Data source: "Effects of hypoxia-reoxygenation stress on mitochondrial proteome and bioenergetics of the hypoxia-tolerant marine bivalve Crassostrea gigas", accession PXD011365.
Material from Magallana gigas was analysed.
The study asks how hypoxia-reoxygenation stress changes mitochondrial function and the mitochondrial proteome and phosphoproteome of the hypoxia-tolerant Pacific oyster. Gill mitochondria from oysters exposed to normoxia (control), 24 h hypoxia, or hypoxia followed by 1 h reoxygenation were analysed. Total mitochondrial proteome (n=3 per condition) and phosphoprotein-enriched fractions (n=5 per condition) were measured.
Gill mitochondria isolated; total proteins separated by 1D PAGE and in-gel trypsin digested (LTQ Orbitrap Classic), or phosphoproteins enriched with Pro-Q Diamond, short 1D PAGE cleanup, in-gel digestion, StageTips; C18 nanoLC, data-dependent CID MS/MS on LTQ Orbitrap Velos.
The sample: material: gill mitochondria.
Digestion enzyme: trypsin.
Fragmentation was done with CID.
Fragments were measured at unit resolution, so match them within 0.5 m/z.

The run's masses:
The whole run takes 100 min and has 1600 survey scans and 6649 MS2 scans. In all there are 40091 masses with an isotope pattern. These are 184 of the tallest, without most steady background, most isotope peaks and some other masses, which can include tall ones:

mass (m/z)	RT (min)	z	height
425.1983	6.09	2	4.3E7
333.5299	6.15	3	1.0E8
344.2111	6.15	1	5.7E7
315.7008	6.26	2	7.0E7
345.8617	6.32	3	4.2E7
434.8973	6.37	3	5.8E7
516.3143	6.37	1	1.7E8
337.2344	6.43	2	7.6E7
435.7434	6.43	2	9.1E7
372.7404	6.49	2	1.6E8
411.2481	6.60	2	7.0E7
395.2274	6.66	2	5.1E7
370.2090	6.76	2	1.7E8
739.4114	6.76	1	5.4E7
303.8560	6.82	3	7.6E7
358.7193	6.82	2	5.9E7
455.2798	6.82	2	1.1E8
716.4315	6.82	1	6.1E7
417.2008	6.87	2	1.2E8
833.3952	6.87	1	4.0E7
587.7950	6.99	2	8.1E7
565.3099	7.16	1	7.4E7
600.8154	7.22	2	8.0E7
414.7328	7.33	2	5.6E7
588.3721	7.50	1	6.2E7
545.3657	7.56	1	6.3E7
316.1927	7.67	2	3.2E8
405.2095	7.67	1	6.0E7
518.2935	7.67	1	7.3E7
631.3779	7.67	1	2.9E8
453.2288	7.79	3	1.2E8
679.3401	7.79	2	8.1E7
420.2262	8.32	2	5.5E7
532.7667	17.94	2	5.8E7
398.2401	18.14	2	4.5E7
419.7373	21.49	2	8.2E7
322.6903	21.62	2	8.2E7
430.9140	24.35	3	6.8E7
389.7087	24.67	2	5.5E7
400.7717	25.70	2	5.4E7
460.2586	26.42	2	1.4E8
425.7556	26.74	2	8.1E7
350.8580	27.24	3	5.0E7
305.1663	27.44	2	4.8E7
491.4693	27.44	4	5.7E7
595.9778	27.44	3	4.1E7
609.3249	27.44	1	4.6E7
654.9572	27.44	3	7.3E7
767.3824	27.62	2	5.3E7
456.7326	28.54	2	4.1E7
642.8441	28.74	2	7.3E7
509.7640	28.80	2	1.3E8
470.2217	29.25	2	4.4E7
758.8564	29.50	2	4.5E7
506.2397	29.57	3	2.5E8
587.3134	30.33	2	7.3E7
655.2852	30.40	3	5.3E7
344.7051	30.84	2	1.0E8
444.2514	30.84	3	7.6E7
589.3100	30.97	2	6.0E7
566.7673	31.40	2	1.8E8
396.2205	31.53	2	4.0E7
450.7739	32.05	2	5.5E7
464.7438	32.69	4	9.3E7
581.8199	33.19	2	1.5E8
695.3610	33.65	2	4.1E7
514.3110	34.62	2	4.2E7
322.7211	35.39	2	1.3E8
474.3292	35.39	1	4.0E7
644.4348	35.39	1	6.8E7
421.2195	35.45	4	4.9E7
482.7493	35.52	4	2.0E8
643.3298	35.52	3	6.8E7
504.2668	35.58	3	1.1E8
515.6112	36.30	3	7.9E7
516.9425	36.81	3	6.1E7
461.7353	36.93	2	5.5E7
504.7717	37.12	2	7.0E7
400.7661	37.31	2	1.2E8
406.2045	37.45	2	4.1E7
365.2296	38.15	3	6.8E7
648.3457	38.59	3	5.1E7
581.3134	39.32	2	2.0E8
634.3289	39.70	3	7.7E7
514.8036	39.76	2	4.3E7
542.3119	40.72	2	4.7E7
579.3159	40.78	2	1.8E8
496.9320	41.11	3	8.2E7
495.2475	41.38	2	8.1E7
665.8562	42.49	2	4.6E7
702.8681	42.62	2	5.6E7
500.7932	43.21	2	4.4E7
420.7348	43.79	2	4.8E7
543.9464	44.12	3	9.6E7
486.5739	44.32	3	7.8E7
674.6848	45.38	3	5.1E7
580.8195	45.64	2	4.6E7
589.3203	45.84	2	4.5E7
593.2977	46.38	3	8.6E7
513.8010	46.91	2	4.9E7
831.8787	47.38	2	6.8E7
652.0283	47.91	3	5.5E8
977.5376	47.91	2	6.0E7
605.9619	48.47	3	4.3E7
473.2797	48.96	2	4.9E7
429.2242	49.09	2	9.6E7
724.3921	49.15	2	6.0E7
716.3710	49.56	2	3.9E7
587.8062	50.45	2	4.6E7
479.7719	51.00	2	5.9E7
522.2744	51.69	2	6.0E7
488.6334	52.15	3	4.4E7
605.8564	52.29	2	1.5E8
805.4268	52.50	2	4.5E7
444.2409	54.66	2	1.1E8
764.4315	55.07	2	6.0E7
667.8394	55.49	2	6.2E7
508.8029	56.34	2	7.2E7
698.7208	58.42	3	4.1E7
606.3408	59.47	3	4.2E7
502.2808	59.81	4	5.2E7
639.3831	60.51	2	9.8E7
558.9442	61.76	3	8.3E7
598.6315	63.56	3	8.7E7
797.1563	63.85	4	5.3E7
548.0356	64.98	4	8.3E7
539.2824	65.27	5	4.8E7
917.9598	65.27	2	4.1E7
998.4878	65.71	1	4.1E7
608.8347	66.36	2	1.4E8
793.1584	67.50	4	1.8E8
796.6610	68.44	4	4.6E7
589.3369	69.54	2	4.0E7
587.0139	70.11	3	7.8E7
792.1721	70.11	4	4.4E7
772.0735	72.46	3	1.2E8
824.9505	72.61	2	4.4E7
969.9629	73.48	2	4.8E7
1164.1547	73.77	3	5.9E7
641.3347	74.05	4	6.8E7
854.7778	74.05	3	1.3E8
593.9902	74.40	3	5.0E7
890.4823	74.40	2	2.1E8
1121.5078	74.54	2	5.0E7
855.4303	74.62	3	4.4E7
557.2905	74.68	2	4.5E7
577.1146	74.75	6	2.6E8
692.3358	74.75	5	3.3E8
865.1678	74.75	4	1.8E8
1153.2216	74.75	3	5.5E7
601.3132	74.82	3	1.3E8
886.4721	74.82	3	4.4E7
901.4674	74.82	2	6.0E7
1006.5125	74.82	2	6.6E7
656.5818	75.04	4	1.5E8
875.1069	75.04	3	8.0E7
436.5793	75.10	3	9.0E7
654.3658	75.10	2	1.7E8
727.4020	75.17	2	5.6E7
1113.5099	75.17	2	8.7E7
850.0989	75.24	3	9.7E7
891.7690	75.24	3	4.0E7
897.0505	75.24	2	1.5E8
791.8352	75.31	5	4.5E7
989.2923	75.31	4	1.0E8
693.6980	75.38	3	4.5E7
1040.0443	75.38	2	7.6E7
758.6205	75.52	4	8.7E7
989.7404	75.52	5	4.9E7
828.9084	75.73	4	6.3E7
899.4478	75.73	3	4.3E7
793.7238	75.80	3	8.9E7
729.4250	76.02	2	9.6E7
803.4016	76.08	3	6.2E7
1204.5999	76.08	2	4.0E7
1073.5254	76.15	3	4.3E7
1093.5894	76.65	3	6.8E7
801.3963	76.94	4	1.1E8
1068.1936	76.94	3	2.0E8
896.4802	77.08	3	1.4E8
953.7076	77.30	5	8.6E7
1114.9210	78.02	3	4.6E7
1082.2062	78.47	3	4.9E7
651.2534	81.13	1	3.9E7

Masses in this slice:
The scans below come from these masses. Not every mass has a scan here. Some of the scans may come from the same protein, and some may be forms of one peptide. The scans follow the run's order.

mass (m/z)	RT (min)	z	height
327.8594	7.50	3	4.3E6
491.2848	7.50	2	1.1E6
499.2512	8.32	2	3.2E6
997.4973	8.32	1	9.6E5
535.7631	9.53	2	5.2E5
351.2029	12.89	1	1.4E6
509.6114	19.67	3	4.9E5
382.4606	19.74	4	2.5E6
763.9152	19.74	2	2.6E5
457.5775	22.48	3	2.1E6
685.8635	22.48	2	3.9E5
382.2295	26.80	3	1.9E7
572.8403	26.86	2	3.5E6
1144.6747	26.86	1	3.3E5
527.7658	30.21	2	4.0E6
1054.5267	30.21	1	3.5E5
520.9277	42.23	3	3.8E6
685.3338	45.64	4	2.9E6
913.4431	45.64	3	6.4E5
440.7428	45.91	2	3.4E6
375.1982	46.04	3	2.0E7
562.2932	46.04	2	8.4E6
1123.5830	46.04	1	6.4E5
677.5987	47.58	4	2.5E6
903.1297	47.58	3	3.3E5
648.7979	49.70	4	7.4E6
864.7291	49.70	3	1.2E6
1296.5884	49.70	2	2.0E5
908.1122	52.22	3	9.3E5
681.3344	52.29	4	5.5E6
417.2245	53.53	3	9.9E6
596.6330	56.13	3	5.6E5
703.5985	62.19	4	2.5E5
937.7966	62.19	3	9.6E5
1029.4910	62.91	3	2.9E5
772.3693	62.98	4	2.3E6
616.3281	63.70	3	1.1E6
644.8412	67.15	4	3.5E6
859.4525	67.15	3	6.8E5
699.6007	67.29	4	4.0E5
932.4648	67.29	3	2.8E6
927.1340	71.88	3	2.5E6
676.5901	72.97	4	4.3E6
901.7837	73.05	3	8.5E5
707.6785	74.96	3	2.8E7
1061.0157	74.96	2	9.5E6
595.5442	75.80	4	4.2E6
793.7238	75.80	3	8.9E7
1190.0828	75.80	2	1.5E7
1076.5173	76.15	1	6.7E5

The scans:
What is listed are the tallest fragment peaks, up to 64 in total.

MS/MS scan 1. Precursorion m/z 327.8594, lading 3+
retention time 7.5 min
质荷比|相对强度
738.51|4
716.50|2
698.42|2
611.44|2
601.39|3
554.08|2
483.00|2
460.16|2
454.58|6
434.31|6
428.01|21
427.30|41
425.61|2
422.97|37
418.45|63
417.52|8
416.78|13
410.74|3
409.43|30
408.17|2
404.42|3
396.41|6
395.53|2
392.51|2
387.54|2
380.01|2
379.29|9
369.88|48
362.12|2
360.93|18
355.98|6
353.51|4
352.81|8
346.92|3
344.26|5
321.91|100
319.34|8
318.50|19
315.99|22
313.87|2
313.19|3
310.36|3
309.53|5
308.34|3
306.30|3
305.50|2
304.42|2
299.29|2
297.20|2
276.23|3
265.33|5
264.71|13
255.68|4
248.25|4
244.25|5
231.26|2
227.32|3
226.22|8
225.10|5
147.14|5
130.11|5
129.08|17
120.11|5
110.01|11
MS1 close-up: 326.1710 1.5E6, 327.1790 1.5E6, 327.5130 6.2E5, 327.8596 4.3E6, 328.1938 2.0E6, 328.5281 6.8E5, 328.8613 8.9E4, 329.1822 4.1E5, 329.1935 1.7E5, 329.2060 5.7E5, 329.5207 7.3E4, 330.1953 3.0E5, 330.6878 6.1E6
Assignments:
ion	m/z
y1 +K	147.14
y2 +P	244.25
y6++	379.29
y7++ +S	422.97
b2 +HS	225.10
b4++ +FR	264.71
b6 +PL	738.51
b6++	369.88
b7++ +P	418.45
y1-H2O	129.08
b6-H2O++	360.93
b7-H2O++	409.43
a3	344.26
precursor-H2O+++	321.91
Imm-H	110.01
Imm-F	120.11
Sequences that fit: {"HSFRPLPK": "99%"}

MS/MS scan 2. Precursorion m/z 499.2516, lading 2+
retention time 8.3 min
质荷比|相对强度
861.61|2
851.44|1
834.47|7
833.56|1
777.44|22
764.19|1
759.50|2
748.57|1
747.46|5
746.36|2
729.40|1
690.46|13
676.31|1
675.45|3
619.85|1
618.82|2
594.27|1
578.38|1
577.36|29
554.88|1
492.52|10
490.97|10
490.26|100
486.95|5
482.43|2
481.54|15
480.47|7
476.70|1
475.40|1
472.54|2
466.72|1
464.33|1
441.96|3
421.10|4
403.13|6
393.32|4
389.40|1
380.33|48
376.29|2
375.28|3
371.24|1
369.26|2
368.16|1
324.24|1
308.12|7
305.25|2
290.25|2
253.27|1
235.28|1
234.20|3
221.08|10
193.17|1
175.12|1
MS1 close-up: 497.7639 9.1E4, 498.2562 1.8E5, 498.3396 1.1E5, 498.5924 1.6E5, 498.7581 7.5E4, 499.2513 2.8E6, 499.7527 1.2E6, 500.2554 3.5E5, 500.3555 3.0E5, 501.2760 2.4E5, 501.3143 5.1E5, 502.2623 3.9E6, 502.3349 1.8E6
Assignments:
ion	m/z
y2 +SK	234.20
y3 +A	305.25
y6 +SNA	577.36
y7 +L	690.46
y8 +S	777.44
b2 +YG	221.08
b3 +S	308.12
b4 +L	421.10
y8-H2O	759.50
y8-H2O++	380.33
b4-H2O	403.13
b7-H2O	675.45
b8-NH3	747.46
a4	393.32
y6 13C	578.38
b8-NH3 13C	748.57
Sequences that fit: {"YGSLSNAASK": "99%"}

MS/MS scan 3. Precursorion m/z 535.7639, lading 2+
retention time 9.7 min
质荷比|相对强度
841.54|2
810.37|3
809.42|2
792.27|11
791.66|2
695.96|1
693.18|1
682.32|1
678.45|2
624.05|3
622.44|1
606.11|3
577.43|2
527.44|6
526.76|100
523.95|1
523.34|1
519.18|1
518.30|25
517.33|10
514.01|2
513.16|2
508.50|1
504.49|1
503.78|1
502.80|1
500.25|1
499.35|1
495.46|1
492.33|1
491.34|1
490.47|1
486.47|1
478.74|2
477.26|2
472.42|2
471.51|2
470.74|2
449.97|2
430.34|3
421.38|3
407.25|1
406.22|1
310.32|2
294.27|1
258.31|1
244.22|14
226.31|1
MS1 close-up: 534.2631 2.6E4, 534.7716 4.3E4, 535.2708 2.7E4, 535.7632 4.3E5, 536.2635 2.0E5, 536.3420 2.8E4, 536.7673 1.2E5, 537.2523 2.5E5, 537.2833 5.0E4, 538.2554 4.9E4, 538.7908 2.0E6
Assignments:
ion	m/z
y2 +PK	244.22
y4 +SV	430.34
y6 +TM[+15.9949]	678.45
y7 +Y	841.54
y7++	421.38
b7-H2O	809.42
b7-NH3	810.37
precursor-H2O++	526.76
Sequences that fit: {"QTYTM[+15.9949]SVPK": "99%"}

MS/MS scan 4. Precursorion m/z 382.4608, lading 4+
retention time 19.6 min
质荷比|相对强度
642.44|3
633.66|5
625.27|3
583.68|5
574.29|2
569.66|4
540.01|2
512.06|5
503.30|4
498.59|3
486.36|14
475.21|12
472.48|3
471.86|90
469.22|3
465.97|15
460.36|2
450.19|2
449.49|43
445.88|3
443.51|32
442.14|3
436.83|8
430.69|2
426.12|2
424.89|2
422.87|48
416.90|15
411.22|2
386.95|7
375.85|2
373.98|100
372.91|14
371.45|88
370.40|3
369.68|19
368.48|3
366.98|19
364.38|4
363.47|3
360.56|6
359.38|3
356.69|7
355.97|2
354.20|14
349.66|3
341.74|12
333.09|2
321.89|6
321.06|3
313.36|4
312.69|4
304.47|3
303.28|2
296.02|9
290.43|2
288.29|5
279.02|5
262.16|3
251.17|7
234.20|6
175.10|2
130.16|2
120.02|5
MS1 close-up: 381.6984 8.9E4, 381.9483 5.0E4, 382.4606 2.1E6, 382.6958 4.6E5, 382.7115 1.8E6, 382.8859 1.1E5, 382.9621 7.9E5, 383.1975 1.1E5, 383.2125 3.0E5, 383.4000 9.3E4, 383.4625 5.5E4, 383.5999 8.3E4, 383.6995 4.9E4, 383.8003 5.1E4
Assignments:
ion	m/z
y1 +R	175.10
y2 +K	303.28
y7++	443.51
y7+++	296.02
y8+++ +H	341.74
y10+++ +KD	422.87
y11+++ +F	471.86
b2 +NF	262.16
b5 +KDH	642.44
b9+++	371.45
b6-NH3++ or b6-H2O++	369.68
y10-H2O+++ or y10-NH3+++	416.90
Imm-F	120.02
Sequences that fit: {"NFKDHINQNLKR": "99%"}

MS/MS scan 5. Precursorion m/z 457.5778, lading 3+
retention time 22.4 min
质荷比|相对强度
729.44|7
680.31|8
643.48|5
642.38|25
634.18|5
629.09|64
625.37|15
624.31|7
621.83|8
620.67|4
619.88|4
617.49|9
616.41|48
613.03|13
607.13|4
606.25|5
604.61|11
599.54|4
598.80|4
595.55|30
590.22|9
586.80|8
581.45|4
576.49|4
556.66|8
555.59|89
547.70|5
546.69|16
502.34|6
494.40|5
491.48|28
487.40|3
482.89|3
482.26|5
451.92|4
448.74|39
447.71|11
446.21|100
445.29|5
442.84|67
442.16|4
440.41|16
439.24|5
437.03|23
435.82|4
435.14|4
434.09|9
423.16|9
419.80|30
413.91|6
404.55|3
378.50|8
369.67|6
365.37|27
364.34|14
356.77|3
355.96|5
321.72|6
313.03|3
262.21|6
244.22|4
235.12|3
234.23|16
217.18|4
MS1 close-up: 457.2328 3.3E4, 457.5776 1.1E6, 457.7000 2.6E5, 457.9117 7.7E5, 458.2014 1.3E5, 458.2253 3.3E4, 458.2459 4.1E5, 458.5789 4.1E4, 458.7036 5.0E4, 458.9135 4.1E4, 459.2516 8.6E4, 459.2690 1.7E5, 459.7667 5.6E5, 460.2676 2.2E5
Against scan 4, the neutral mass is about 156.10 Da lighter. Recurring here: that scan's b2 and b5. Shifted by that mass, divided by the ion's charge: scan 4's y7++ to 365.37 (y6++ here), y11+++ to 419.80 (y10+++ here).
Assignments:
ion	m/z
y4	502.34
y5 +N	616.41
y6 +I	729.44
y6++	365.37
y7++ +H	434.09
y8++ +D	491.48
y9++ +K	555.59
y10++ +F	629.09
y10+++	419.80
b2 +NF	262.21
b5 +KDH	642.38
b10++	613.03
a2	234.23
y5 13C	617.49
b5 13C	643.48
Sequences that fit: {"NFKDHINQNLK": "99%"}

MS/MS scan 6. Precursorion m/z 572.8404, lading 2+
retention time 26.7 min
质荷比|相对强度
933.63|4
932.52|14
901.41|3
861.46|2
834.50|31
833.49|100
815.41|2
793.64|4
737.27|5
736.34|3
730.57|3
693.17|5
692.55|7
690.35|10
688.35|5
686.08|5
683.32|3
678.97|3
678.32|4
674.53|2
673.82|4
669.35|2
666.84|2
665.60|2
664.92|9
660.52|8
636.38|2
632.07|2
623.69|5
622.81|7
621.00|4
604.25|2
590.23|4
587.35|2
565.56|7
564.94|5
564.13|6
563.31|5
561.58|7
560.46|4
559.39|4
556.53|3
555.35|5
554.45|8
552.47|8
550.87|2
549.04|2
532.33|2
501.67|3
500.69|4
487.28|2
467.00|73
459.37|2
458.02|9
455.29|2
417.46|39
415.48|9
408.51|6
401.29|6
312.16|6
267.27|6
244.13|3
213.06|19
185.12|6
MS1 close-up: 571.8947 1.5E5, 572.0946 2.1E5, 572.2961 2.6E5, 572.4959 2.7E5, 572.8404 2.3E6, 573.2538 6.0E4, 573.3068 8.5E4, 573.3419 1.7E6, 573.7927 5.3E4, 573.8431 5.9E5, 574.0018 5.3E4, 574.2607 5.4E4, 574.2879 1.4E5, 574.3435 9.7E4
Assignments:
ion	m/z
y2 +PK	244.13
y4 +SK	459.37
y6 +NY	736.34
y7 +P	833.49
y7++	417.46
y8 +V	932.52
y8++	467.00
b2 +LV	213.06
b3 +V	312.16
b8	901.41
y5-H2O	604.25
y7-H2O	815.41
y8-H2O++	458.02
b6-NH3	669.35
a2	185.12
y7 13C	834.50
y8 13C	933.63
Sequences that fit: {"LVVPNYSKPK": "99%"}

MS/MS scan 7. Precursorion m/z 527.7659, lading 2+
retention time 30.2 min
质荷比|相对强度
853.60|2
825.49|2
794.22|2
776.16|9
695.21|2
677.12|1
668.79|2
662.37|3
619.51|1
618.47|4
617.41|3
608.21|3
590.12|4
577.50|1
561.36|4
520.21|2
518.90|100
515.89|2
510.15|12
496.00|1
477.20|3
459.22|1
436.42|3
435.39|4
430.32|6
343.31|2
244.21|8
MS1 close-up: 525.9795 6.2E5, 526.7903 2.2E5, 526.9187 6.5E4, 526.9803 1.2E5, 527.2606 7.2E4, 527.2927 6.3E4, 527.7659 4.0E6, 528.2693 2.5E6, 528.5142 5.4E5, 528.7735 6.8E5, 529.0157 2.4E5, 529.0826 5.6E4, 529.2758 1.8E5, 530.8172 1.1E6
Relative to scan 3, this peptide measures about 16.00 Da lighter. Shared peaks include that scan's y2 and y4. Shifted by that mass: scan 3's y6 to 662.37, y7 to 825.49.
Assignments:
ion	m/z
y2 +PK	244.21
y3 +V	343.31
y4 +S	430.32
y5 +M	561.36
y6 +T	662.37
y7 +Y	825.49
b4-NH3	477.20
b5-NH3	608.21
precursor-H2O++	518.90
Sequences that fit: {"QTYTMSVPK": "99%"}

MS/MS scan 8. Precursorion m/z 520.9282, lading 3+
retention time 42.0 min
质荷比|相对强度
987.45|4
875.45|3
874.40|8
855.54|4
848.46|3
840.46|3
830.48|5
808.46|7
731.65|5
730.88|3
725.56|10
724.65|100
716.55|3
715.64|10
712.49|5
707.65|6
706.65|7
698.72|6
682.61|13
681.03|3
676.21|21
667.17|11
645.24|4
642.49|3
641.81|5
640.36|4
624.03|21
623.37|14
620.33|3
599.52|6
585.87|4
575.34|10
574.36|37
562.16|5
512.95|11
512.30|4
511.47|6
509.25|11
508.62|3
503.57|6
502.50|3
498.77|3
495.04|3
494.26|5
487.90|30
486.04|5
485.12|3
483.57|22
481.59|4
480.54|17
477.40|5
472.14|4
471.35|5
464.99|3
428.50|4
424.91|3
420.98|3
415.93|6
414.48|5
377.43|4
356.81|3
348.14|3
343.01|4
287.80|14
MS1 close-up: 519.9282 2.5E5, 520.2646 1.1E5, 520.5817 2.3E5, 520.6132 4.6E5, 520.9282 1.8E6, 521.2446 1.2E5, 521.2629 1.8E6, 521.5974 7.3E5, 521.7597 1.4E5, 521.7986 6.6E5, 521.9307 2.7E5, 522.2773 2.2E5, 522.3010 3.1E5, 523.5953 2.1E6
Assignments:
ion	m/z
y3 +NSK	348.14
y5 +PE	574.36
y5++	287.80
y7 +SF	808.46
y11++	676.21
y12++ +P	724.65
y12+++	483.57
b4	511.47
b7 +IES	840.46
b8 +F	987.45
y12-H2O++	715.64
y5 13C	575.34
Sequences that fit: {"IPYHIESFPENSK": "99%"}

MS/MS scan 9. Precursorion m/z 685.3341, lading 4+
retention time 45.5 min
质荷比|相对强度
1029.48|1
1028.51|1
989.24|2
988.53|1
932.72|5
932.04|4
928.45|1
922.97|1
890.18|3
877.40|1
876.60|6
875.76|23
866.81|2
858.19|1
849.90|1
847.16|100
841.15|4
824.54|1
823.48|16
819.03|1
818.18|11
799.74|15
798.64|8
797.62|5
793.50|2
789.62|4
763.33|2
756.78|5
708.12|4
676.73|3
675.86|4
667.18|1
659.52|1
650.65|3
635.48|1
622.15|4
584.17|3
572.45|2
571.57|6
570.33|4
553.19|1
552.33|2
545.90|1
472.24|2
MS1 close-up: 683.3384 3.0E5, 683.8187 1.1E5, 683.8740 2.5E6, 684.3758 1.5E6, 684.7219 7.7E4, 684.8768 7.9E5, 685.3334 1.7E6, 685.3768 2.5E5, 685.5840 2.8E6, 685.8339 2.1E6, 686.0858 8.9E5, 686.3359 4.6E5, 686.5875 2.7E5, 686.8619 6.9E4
Assignments:
ion	m/z
y12++	708.12
y13++ +Y	789.62
y14++ +G	818.18
y15++ +D	875.76
y16++ +I	932.04
y20+++	799.74
y21+++ +A	823.48
y22+++ +A	847.16
b7	763.33
Sequences that fit: {"AEAAEYQIIDGYDENNM[+15.9949]PIKRPGK": "98%"}

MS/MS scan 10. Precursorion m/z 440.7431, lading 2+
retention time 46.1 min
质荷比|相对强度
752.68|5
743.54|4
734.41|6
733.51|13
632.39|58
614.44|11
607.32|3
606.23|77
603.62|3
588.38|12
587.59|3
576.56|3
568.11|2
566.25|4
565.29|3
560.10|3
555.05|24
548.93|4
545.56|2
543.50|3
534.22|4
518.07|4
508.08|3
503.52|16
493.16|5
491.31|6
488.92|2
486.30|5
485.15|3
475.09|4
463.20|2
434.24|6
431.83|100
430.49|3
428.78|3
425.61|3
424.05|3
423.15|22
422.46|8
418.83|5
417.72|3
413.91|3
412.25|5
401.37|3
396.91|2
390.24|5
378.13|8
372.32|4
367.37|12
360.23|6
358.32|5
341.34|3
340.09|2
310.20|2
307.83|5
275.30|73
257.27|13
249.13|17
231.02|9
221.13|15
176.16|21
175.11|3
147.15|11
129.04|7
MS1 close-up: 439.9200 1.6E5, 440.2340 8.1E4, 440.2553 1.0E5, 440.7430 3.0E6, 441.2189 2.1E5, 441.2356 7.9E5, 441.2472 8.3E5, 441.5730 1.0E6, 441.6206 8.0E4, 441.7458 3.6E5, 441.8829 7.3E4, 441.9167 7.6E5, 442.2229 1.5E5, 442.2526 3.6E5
Assignments:
ion	m/z
y1 +K	147.15
y2 +K	275.30
y3 +D	390.24
y4 +I	503.52
y5 +E	632.39
y6 +T	733.51
y6++	367.37
b2 +FT	249.13
b3 +E	378.13
b4 +I	491.31
b5 +D	606.23
b6 +K	734.41
y2-H2O	257.27
y4-NH3	486.30
y5-H2O	614.44
b2-H2O	231.02
b3-H2O	360.23
b5-H2O	588.38
a2	221.13
precursor-H2O++	431.83
b5 13C	607.32
Sequences that fit: {"FTEIDKK": "95%"}

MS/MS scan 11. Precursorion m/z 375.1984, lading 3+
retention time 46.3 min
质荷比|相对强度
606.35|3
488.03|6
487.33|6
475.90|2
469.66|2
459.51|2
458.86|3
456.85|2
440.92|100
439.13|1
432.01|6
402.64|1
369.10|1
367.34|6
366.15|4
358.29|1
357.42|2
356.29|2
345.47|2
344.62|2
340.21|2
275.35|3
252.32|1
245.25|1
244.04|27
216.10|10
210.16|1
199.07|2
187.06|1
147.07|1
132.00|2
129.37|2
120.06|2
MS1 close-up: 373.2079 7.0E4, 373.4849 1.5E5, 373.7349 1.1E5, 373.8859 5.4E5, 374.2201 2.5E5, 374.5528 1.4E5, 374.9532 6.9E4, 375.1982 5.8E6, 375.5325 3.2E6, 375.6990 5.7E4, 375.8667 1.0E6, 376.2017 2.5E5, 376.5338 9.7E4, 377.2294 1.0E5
Assignments:
ion	m/z
y2 +KK	275.35
y6++	367.34
y7++ +F	440.92
b2 +GW	244.04
a2	216.10
Sequences that fit: {"GWFTEIDKK": "99%"}

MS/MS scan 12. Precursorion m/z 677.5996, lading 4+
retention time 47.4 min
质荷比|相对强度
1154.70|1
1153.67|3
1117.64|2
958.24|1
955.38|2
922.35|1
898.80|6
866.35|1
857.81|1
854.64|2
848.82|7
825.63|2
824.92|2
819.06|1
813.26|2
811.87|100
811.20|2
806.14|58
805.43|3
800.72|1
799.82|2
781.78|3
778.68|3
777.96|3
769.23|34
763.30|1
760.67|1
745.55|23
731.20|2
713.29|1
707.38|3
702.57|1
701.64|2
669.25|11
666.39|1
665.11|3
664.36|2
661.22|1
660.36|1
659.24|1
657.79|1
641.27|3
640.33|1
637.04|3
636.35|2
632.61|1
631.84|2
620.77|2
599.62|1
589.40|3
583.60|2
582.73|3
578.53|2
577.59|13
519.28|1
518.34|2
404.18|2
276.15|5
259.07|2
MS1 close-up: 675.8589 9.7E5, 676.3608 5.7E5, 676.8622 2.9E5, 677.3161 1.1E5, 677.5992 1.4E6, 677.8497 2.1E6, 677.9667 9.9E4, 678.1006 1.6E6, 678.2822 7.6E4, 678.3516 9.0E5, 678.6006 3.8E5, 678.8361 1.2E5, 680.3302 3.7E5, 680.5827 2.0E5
Assignments:
ion	m/z
y5	518.34
y6 +A	589.40
y11	1153.67
y11++	577.59
y16++	898.80
y17+++ +L	637.04
y20+++ +PQV	745.55
y22+++ +QA	811.87
b2 +FQ	276.15
b13++	777.96
b17+++	669.25
y5 13C	519.28
y11 13C	1154.70
Sequences that fit: {"FQQAPQVLFSHRDPPQELANTGAR": "99%"}

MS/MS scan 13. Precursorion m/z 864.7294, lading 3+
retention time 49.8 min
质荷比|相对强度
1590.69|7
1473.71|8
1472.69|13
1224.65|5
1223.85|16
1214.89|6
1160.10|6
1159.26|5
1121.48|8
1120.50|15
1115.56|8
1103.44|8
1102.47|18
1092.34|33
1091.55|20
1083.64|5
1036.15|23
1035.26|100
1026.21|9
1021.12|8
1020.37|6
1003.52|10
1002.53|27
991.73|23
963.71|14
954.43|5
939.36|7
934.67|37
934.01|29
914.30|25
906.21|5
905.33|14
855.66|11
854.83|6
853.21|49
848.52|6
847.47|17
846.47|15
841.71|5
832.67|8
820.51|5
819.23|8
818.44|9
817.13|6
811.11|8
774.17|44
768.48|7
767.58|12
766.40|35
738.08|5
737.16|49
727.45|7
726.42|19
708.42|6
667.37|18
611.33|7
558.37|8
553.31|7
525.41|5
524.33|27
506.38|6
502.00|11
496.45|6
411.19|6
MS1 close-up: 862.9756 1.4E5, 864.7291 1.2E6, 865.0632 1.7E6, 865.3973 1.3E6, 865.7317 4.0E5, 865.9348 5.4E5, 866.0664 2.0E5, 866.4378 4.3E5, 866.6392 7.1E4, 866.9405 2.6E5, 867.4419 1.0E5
Assignments:
ion	m/z
y4	553.31
y5 +N	667.37
y6 +V	766.40
y8 +HV	1002.53
y8++	502.00
y9 +L	1115.56
y9++	558.37
y12 +PME	1472.69
y12++	737.16
y13++ +Y	818.44
y16++ +GSS	934.01
y17++ +D	991.73
y18++ +S	1035.26
y19++ +L	1091.55
y20++ +H	1160.10
y20+++	774.17
b4	411.19
b5 +L	524.33
b6 +S	611.33
b7 +D	726.42
b11	1120.50
b15	1590.69
b17++ +HV	914.30
b18++ +V	963.71
b19++ +N	1020.37
b21++ +YN	1159.26
b22++ +E	1223.85
y7-H2O	847.47
y18-H2O++	1026.21
b7-H2O	708.42
b10-H2O	939.36
b16-H2O++	855.66
b18-H2O++	954.43
b11-H2O or b20++	1102.47
b5 13C	525.41
b7 13C	727.45
y6 13C	767.58
y8 13C	1003.52
b11 13C	1121.48
y12 13C	1473.71
Sequences that fit: {"GSEHLSDGSSYPMELHVVNYNEK": "99%"}

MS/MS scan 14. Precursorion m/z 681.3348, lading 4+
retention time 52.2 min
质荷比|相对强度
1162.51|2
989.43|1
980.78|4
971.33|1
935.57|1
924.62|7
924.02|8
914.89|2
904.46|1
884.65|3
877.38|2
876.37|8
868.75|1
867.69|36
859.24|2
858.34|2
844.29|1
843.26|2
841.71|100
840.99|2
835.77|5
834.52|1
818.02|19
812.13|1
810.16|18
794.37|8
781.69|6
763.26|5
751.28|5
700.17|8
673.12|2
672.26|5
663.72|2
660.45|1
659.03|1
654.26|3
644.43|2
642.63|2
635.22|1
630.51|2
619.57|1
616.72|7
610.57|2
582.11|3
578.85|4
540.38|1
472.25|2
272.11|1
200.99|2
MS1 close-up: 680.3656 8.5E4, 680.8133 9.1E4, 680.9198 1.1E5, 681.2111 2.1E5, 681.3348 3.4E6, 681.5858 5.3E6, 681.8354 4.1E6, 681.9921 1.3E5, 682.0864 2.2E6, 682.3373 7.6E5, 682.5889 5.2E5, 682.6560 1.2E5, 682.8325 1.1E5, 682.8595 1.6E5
Relative to scan 9, the neutral mass is about 16.00 Da lighter. Shared peaks include scan 9's b7. Shifted by that mass, divided by the ion's charge: that scan's y12++ to 700.17, y13++ to 781.69, y14++ to 810.16, y15++ to 867.69, y16++ to 924.02.
Assignments:
ion	m/z
y11++	642.63
y12++ +D	700.17
y13++ +Y	781.69
y14++ +G	810.16
y15++ +D	867.69
y15+++	578.85
y16++ +I	924.02
y17++ +I	980.78
y19+++ +YQ	751.28
y20+++ +E	794.37
y21+++ +A	818.02
y23+++ +EA	884.65
b5	472.25
b7 +YQ	763.26
b8 +I	876.37
b15++ or y22+++	841.71
b8 13C	877.38
Sequences that fit: {"AEAAEYQIIDGYDENNMPIKRPGK": "99%"}

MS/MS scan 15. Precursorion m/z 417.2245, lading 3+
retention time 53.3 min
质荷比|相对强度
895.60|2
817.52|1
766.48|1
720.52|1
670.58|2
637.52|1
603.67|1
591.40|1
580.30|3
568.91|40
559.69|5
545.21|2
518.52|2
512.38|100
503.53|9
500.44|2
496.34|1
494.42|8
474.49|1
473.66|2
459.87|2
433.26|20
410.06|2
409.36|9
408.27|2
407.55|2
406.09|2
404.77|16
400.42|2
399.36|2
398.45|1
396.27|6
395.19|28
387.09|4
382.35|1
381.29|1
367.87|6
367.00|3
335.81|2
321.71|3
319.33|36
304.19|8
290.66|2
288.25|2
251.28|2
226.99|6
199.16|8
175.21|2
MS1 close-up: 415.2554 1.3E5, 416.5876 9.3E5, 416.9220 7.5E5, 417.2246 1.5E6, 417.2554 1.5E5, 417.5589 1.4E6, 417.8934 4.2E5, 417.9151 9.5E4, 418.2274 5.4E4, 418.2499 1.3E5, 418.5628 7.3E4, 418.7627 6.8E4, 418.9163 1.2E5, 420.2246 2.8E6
Assignments:
ion	m/z
y1 +R	175.21
y2 +E	304.19
y3 +E	433.26
y4 +F	580.30
y4++	290.66
y7++ +KEW	512.38
y8++ +L	568.91
b5++	335.81
b6 +F	817.52
b6++	409.36
y7-H2O++	503.53
b6-H2O++	400.42
a2	199.16
Sequences that fit: {"LLKEWFEER": "99%"}

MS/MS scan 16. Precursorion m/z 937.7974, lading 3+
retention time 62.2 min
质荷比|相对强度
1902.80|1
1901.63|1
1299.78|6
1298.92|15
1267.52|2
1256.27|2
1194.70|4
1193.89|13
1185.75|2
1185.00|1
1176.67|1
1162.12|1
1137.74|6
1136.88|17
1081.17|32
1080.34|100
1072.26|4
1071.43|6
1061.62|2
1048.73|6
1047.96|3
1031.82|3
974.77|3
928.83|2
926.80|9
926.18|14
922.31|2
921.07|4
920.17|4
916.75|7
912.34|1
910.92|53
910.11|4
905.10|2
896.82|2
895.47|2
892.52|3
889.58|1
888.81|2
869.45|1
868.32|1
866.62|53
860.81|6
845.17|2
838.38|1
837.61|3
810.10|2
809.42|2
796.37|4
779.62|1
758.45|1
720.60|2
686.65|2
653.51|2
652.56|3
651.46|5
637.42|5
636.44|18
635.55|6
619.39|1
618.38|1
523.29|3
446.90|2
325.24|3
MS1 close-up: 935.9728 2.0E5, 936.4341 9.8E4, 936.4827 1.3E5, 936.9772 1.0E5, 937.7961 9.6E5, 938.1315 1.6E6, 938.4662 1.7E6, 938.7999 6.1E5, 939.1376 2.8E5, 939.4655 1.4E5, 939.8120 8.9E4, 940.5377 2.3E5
Assignments:
ion	m/z
y5	651.46
y7 +LK	892.52
y11++	686.65
y16++	974.77
y17++ +N	1031.82
y18++ +P	1080.34
y19++ +L	1136.88
y20++ +N	1193.89
y20+++	796.37
y22++ +PI	1298.92
b5-NH3	523.29
b6-NH3	636.44
b22-H2O++	1267.52
b6-NH3 13C	637.42
y5 13C	652.56
Sequences that fit: {"QSPINLPNSQDM[+15.9949]VYNSDLKPFM[+15.9949]LK": "99%"}

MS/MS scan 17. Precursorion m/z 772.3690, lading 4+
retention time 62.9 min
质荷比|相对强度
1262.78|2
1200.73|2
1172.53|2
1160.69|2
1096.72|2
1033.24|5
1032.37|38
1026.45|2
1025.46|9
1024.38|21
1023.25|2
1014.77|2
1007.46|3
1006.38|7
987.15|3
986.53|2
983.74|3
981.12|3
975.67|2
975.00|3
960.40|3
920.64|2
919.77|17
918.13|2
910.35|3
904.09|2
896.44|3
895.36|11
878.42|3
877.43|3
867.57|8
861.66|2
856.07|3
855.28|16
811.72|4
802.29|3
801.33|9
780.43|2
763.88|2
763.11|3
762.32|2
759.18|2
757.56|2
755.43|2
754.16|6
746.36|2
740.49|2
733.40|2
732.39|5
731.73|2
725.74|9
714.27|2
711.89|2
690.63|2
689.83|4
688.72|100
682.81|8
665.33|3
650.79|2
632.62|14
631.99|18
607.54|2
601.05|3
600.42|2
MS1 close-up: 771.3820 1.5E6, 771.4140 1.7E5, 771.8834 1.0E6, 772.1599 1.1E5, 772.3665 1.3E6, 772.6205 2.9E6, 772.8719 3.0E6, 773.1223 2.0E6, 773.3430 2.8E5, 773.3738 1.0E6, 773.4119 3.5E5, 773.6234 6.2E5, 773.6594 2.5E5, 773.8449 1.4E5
Assignments:
ion	m/z
y5	665.33
y10++	631.99
y12++ +ED	754.16
y15++ +ESD	919.77
y16++ +Q	983.74
y17++ +P	1032.37
y17+++	688.72
b6	732.39
b7 +Y	895.36
b8 +E	1024.38
b6-H2O	714.27
b7-H2O	877.43
b8-H2O	1006.38
y18-H2O+++ or y18-NH3+++	725.74
b14++ or y14++	855.28
y21+++ or a7	867.57
b7 13C	896.44
Sequences that fit: {"[+42.0106]-SDDKPFYEPQESDEDPKPKFELYIK": "98%"}

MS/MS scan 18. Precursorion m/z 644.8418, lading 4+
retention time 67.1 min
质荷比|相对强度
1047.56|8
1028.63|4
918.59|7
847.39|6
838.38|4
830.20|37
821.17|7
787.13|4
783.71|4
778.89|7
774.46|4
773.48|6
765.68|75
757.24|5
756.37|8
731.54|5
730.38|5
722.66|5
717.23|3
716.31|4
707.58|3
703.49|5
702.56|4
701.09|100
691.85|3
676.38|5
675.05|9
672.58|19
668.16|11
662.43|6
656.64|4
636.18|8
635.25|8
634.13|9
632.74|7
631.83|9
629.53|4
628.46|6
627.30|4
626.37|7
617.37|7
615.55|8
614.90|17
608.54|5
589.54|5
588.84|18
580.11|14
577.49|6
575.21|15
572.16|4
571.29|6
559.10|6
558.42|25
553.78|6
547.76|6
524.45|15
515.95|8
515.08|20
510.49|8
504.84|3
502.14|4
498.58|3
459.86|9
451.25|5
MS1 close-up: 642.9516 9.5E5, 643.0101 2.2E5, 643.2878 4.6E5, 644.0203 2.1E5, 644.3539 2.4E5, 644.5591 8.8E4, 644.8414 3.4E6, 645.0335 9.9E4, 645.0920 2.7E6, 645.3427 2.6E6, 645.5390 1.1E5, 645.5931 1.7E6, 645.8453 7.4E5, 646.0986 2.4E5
Assignments:
ion	m/z
y9	1028.63
y9++	515.08
y11++ +LS	614.90
y12++ +D	672.58
y13++ +G	701.09
y14++ +E	765.68
y15++ +E	830.20
y19+++	668.16
b5	575.21
b6 +T	676.38
b8 +GN	847.39
b9 +A	918.59
b9++	459.86
b10 +E	1047.56
b10++	524.45
b11++ +E	588.84
b13++ +GD	675.05
y14-H2O++	756.37
y10++ or b5-NH3	558.42
Sequences that fit: {"KLFSVTGNAEEGDLSPELAAIMKR": "99%"}

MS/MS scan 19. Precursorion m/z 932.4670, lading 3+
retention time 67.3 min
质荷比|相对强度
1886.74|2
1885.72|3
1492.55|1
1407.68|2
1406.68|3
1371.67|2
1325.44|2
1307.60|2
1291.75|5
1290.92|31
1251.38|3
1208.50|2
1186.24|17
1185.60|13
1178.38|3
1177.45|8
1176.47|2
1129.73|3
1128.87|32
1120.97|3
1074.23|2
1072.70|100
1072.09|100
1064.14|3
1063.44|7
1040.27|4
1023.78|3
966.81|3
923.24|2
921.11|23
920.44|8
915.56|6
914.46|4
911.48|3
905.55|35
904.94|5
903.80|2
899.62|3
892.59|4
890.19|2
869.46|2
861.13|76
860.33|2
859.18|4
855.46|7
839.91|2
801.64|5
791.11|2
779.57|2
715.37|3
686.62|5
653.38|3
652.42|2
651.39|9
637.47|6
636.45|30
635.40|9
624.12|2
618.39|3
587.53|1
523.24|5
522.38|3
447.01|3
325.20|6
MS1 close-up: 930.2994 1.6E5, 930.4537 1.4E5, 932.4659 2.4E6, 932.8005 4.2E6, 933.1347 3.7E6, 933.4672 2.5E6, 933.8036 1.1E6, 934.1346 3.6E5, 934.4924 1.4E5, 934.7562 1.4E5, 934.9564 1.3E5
Compared with scan 16, this peptide measures about 15.99 Da lighter. Shared peaks include that scan's y5, y7 and y11++. Moved by the same mass, divided by the ion's charge: scan 16's y16++ to 966.81, y17++ to 1023.78, y18++ to 1072.09, y19++ to 1128.87, y20++ to 1185.60.
Assignments:
ion	m/z
y5	651.39
y6 +K	779.57
y7 +L	892.59
y7++	447.01
y11	1371.67
y11++	686.62
y13++ +MV	801.64
y14++ +D	859.18
y16++ +SQ	966.81
y17++ +N	1023.78
y18++ +P	1072.09
y19++ +L	1128.87
y20++ +N	1185.60
y22++ +PI	1290.92
y22+++	861.13
b6	653.38
b5-H2O	522.38
b5-NH3	523.24
b6-H2O	635.40
b6-NH3	636.45
b11-NH3	1177.45
b12-H2O	1307.60
b13-H2O	1406.68
b6-NH3 13C	637.47
y5 13C	652.42
b11-NH3 13C	1178.38
Sequences that fit: {"QSPINLPNSQDMVYNSDLKPFM[+15.9949]LK": "99%"}

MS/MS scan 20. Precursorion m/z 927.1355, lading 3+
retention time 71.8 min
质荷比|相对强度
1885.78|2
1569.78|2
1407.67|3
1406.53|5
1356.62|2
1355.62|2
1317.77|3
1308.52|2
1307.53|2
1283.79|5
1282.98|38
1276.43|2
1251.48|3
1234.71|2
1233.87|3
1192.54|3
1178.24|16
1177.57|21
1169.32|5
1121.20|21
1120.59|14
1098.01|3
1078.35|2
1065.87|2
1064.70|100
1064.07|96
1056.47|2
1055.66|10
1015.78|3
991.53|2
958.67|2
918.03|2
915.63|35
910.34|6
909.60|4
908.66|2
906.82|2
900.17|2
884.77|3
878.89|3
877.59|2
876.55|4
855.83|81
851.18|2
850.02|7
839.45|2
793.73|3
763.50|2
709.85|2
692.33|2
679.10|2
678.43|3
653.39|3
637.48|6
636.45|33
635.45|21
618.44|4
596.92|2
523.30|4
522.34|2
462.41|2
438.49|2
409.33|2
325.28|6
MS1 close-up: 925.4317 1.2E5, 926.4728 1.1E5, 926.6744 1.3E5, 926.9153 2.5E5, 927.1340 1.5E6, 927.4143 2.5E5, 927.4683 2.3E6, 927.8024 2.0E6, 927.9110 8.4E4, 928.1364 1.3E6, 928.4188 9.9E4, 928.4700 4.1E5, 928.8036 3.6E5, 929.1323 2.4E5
Against scan 19, the neutral mass is about 15.99 Da lighter. The peaks in common include scan 19's b6. Shifted by that mass, divided by the ion's charge: that scan's y5 to 635.45, y6 to 763.50, y7 to 876.55, y11 to 1355.62, y11++ to 678.43.
Assignments:
ion	m/z
y5	635.45
y6 +K	763.50
y7 +L	876.55
y8 +D	991.53
y10 +NS	1192.54
y11 +Y	1355.62
y11++	678.43
y13++ +MV	793.73
y16++ +SQD	958.67
y17++ +N	1015.78
y18++ +P	1064.07
y19++ +L	1120.59
y22++ +PIN	1282.98
y22+++	855.83
y23+++ +S	884.77
b6	653.39
y5-NH3	618.44
b4-NH3	409.33
b5-H2O	522.34
b5-NH3	523.30
b6-NH3	636.45
y20++ or b11-NH3	1177.57
b6-NH3 13C	637.48
y7 13C	877.59
y11 13C	1356.62
Sequences that fit: {"QSPINLPNSQDMVYNSDLKPFMLK": "99%"}

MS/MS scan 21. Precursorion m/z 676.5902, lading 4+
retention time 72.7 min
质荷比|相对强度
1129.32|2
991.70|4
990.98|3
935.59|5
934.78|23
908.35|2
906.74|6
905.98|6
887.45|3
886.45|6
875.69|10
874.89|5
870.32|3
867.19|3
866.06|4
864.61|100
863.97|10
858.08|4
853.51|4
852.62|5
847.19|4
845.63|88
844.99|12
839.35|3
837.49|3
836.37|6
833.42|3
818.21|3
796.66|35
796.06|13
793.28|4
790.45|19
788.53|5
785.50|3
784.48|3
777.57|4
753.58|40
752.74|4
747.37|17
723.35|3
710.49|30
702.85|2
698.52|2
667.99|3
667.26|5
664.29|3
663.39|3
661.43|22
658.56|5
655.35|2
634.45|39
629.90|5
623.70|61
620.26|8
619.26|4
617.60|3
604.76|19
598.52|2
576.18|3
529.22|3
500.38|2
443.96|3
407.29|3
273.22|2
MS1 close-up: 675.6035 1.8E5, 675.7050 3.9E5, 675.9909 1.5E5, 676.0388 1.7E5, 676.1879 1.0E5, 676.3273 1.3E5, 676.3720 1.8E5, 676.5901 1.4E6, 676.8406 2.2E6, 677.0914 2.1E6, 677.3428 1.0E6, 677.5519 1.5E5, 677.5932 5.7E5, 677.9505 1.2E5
Assignments:
ion	m/z
y3 +YPK	407.29
y5 +YK	698.52
y6 +S	785.50
y7 +T	886.45
y15++	905.98
y15+++	604.76
y16++ +G	934.78
y16+++	623.70
y17++ +L	990.98
y17+++	661.43
y18+++ +F	710.49
b5	576.18
b6 +F	723.35
b7 +L	836.37
b14++	796.66
y19-H2O+++ or y19-NH3+++	747.37
y20-H2O+++ or y20-NH3+++	790.45
b7 13C	837.49
y7 13C	887.45
Sequences that fit: {"LGFEEFLGPEHDGYIITSYKYPK": "99%"}

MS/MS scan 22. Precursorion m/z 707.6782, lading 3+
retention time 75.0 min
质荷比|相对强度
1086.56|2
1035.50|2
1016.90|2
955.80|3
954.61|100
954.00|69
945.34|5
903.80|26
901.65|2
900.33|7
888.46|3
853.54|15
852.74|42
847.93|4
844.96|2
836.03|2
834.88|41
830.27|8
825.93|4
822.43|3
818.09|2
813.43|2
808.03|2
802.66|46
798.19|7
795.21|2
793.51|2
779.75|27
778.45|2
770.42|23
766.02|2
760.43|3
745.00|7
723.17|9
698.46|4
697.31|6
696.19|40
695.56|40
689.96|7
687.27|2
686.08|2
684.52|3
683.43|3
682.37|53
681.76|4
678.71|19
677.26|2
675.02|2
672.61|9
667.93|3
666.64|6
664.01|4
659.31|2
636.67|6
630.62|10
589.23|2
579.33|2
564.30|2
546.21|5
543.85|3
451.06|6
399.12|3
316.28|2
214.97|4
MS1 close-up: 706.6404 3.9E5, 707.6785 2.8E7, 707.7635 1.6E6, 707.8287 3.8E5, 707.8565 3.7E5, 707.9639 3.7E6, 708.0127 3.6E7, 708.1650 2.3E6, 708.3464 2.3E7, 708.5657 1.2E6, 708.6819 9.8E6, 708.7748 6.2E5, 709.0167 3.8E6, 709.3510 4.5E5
Assignments:
ion	m/z
y7	900.33
y9 +GE	1086.56
y9++	543.85
y11++ +WA	672.61
y12++ +T	723.17
y13++ +L	779.75
y14++ +F	852.74
y15++ +T	903.80
y16++ +T	954.00
b2 +DV	214.97
b5 +TTF	564.30
b6 +L	677.26
b7 +T	778.45
b9 +WA	1035.50
y13-H2O++	770.42
b4-H2O	399.12
b5-H2O	546.21
b6-H2O	659.31
b7-H2O	760.43
Sequences that fit: {"DVTTFLTWAGEPYYDSKK": "99%"}

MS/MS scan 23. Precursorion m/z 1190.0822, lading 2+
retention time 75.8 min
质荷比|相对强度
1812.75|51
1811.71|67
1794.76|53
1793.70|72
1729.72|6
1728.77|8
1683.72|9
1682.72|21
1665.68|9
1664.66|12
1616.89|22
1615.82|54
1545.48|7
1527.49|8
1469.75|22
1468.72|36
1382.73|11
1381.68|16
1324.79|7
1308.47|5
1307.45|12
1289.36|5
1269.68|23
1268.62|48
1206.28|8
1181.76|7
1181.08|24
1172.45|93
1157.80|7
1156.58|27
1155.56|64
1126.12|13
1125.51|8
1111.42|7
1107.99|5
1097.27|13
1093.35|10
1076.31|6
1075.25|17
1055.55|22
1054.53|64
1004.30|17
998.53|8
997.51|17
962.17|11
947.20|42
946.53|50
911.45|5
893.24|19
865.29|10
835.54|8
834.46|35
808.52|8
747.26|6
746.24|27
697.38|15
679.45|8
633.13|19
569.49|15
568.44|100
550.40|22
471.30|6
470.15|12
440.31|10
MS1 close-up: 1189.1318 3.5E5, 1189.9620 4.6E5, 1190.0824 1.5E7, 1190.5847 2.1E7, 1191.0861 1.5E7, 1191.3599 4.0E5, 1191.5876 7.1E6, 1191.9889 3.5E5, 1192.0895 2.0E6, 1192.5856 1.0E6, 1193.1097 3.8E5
Assignments:
ion	m/z
y5	471.30
y6 +P	568.44
y7 +E	697.38
y8 +H	834.46
y9 +Y	997.51
y10 +G	1054.53
y11 +T	1155.56
y12 +L	1268.62
y13 +L	1381.68
y14 +S	1468.72
y15 +F	1615.82
y15++	808.52
y16 +I	1728.77
y16++	865.29
y17++ +Y	946.53
y18++ +D	1004.30
y20++ +GE	1097.27
y21++ +G	1125.51
b8	911.45
b10 +SL	1111.42
b15	1682.72
b16 +E	1811.71
y6-H2O	550.40
y7-H2O	679.45
b5-H2O	470.15
b6-H2O	633.13
b7-H2O	746.24
b8-H2O	893.24
b10-H2O	1093.35
b15-H2O	1664.66
b16-H2O	1793.70
b21-H2O++	1107.99
precursor-H2O++	1181.08
precursor-NH3++	1181.76
y6 13C	569.49
y8 13C	835.54
y10 13C	1055.55
y11 13C	1156.58
y12 13C	1269.68
y13 13C	1382.73
y14 13C	1469.75
y15 13C	1616.89
b15-H2O 13C	1665.68
b15 13C	1683.72
y16 13C	1729.72
b16-H2O 13C	1794.76
b16 13C	1812.75
Sequences that fit: {"EGGEDYIFSLLTGYHEPPAGVK": "99%"}

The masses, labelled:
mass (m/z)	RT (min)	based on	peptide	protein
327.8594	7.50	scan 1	HSFRPLPK	Uncharacterized protein (A0A8W8IVL7)
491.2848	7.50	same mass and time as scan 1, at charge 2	HSFRPLPK	Uncharacterized protein (A0A8W8IVL7)
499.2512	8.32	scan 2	YGSLSNAASK	carbonic anhydrase (A0A8W8KFX9)
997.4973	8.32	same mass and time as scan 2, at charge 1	YGSLSNAASK	carbonic anhydrase (A0A8W8KFX9)
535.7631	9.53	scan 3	QTYTM[+15.9949]SVPK	Chloride intracellular channel protein 4 (A0A7L7T088)
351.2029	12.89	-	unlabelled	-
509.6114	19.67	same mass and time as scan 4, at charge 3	NFKDHINQNLKR	Uncharacterized protein (A0A8W8IVL7)
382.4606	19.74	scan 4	NFKDHINQNLKR	Uncharacterized protein (A0A8W8IVL7)
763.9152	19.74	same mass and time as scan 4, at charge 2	NFKDHINQNLKR	Uncharacterized protein (A0A8W8IVL7)
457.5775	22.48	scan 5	NFKDHINQNLK	Uncharacterized protein (A0A8W8IVL7)
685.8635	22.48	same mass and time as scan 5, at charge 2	NFKDHINQNLK	Uncharacterized protein (A0A8W8IVL7)
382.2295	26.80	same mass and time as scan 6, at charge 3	LVVPNYSKPK	Cytochrome c1, heme protein, mitochondrial (K1QDZ5)
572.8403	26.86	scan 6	LVVPNYSKPK	Cytochrome c1, heme protein, mitochondrial (K1QDZ5)
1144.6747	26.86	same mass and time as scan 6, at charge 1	LVVPNYSKPK	Cytochrome c1, heme protein, mitochondrial (K1QDZ5)
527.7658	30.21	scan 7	QTYTMSVPK	Chloride intracellular channel protein 4 (A0A7L7T088)
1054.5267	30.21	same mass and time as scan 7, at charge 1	QTYTMSVPK	Chloride intracellular channel protein 4 (A0A7L7T088)
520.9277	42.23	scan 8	IPYHIESFPENSK	Alanine--glyoxylate aminotransferase (K1QSZ4)
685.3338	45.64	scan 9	AEAAEYQIIDGYDENNM[+15.9949]PIKRPGK	Cytochrome c1, heme protein, mitochondrial (K1QDZ5)
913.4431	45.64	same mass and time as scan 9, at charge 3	AEAAEYQIIDGYDENNM[+15.9949]PIKRPGK	Cytochrome c1, heme protein, mitochondrial (K1QDZ5)
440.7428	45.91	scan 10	FTEIDKK	Cytochrome c1, heme protein, mitochondrial (K1QDZ5)
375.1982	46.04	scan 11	GWFTEIDKK	Cytochrome c1, heme protein, mitochondrial (K1QDZ5)
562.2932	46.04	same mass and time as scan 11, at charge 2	GWFTEIDKK	Cytochrome c1, heme protein, mitochondrial (K1QDZ5)
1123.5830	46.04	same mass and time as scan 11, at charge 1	GWFTEIDKK	Cytochrome c1, heme protein, mitochondrial (K1QDZ5)
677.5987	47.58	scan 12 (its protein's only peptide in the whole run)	FQQAPQVLFSHRDPPQELANTGAR	Arp2/3 complex 34 kDa subunit (A0A8W8M9C6) (rests on one peptide)
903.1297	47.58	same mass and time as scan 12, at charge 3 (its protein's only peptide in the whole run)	FQQAPQVLFSHRDPPQELANTGAR	Arp2/3 complex 34 kDa subunit (A0A8W8M9C6) (rests on one peptide)
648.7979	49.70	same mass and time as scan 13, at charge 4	GSEHLSDGSSYPMELHVVNYNEK	carbonic anhydrase (A0A8W8KFX9)
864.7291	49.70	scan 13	GSEHLSDGSSYPMELHVVNYNEK	carbonic anhydrase (A0A8W8KFX9)
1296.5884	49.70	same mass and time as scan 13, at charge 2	GSEHLSDGSSYPMELHVVNYNEK	carbonic anhydrase (A0A8W8KFX9)
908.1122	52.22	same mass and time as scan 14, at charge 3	AEAAEYQIIDGYDENNMPIKRPGK	Cytochrome c1, heme protein, mitochondrial (K1QDZ5)
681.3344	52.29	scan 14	AEAAEYQIIDGYDENNMPIKRPGK	Cytochrome c1, heme protein, mitochondrial (K1QDZ5)
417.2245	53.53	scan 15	LLKEWFEER	Uncharacterized protein (A0A8W8IVL7)
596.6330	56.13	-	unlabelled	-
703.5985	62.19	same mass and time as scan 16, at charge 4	QSPINLPNSQDM[+15.9949]VYNSDLKPFM[+15.9949]LK	carbonic anhydrase (A0A8W8KFX9)
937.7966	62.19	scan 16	QSPINLPNSQDM[+15.9949]VYNSDLKPFM[+15.9949]LK	carbonic anhydrase (A0A8W8KFX9)
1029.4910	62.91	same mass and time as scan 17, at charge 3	[+42.0106]-SDDKPFYEPQESDEDPKPKFELYIK	Chloride intracellular channel protein 4 (A0A7L7T088)
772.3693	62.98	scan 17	[+42.0106]-SDDKPFYEPQESDEDPKPKFELYIK	Chloride intracellular channel protein 4 (A0A7L7T088)
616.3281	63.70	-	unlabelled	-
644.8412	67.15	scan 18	KLFSVTGNAEEGDLSPELAAIMKR	Guanine nucleotide-binding protein G(i) subunit alpha (K1QB71)
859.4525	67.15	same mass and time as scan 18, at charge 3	KLFSVTGNAEEGDLSPELAAIMKR	Guanine nucleotide-binding protein G(i) subunit alpha (K1QB71)
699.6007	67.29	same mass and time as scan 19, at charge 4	QSPINLPNSQDMVYNSDLKPFM[+15.9949]LK	carbonic anhydrase (A0A8W8KFX9)
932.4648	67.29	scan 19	QSPINLPNSQDMVYNSDLKPFM[+15.9949]LK	carbonic anhydrase (A0A8W8KFX9)
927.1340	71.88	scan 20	QSPINLPNSQDMVYNSDLKPFMLK	carbonic anhydrase (A0A8W8KFX9)
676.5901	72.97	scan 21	LGFEEFLGPEHDGYIITSYKYPK	Alanine--glyoxylate aminotransferase (K1QSZ4)
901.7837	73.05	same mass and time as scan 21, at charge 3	LGFEEFLGPEHDGYIITSYKYPK	Alanine--glyoxylate aminotransferase (K1QSZ4)
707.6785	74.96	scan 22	DVTTFLTWAGEPYYDSKK	Cytochrome c1, heme protein, mitochondrial (K1QDZ5)
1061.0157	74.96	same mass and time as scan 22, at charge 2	DVTTFLTWAGEPYYDSKK	Cytochrome c1, heme protein, mitochondrial (K1QDZ5)
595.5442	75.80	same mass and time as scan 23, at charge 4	EGGEDYIFSLLTGYHEPPAGVK	Cytochrome c1, heme protein, mitochondrial (K1QDZ5)
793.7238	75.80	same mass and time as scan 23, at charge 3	EGGEDYIFSLLTGYHEPPAGVK	Cytochrome c1, heme protein, mitochondrial (K1QDZ5)
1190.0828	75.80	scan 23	EGGEDYIFSLLTGYHEPPAGVK	Cytochrome c1, heme protein, mitochondrial (K1QDZ5)
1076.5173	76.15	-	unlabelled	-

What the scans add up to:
- Scans 1, 4, 5 and 15: 4 peptides of Uncharacterized protein (A0A8W8IVL7, Magallana gigas). These scans cover residues 152-160, 340-351 and 401-408 of its 422 residues.
- Scans 2, 13, 16, 19 and 20: 3 peptides of carbonic anhydrase (A0A8W8KFX9, Magallana gigas). These scans cover residues 48-71 and 126-158 of its 310 residues.
- Scans 3, 7 and 17: 2 peptides of Chloride intracellular channel protein 4 (A0A7L7T088, Magallana gigas). These scans cover residues 2-26 and 260-268 of its 292 residues.
- Scans 6, 9, 10, 11, 14, 22 and 23: 6 peptides of Cytochrome c1, heme protein, mitochondrial (CGI_10007734, K1QDZ5, Magallana gigas). These scans cover residues 101-109, 148-171, 206-227, 270-287 and 319-328 of its 346 residues.
- Scans 8 and 21: 2 peptides of Alanine--glyoxylate aminotransferase (CGI_10019442, K1QSZ4, Magallana gigas). These scans cover residues 144-156 and 326-348 of its 413 residues.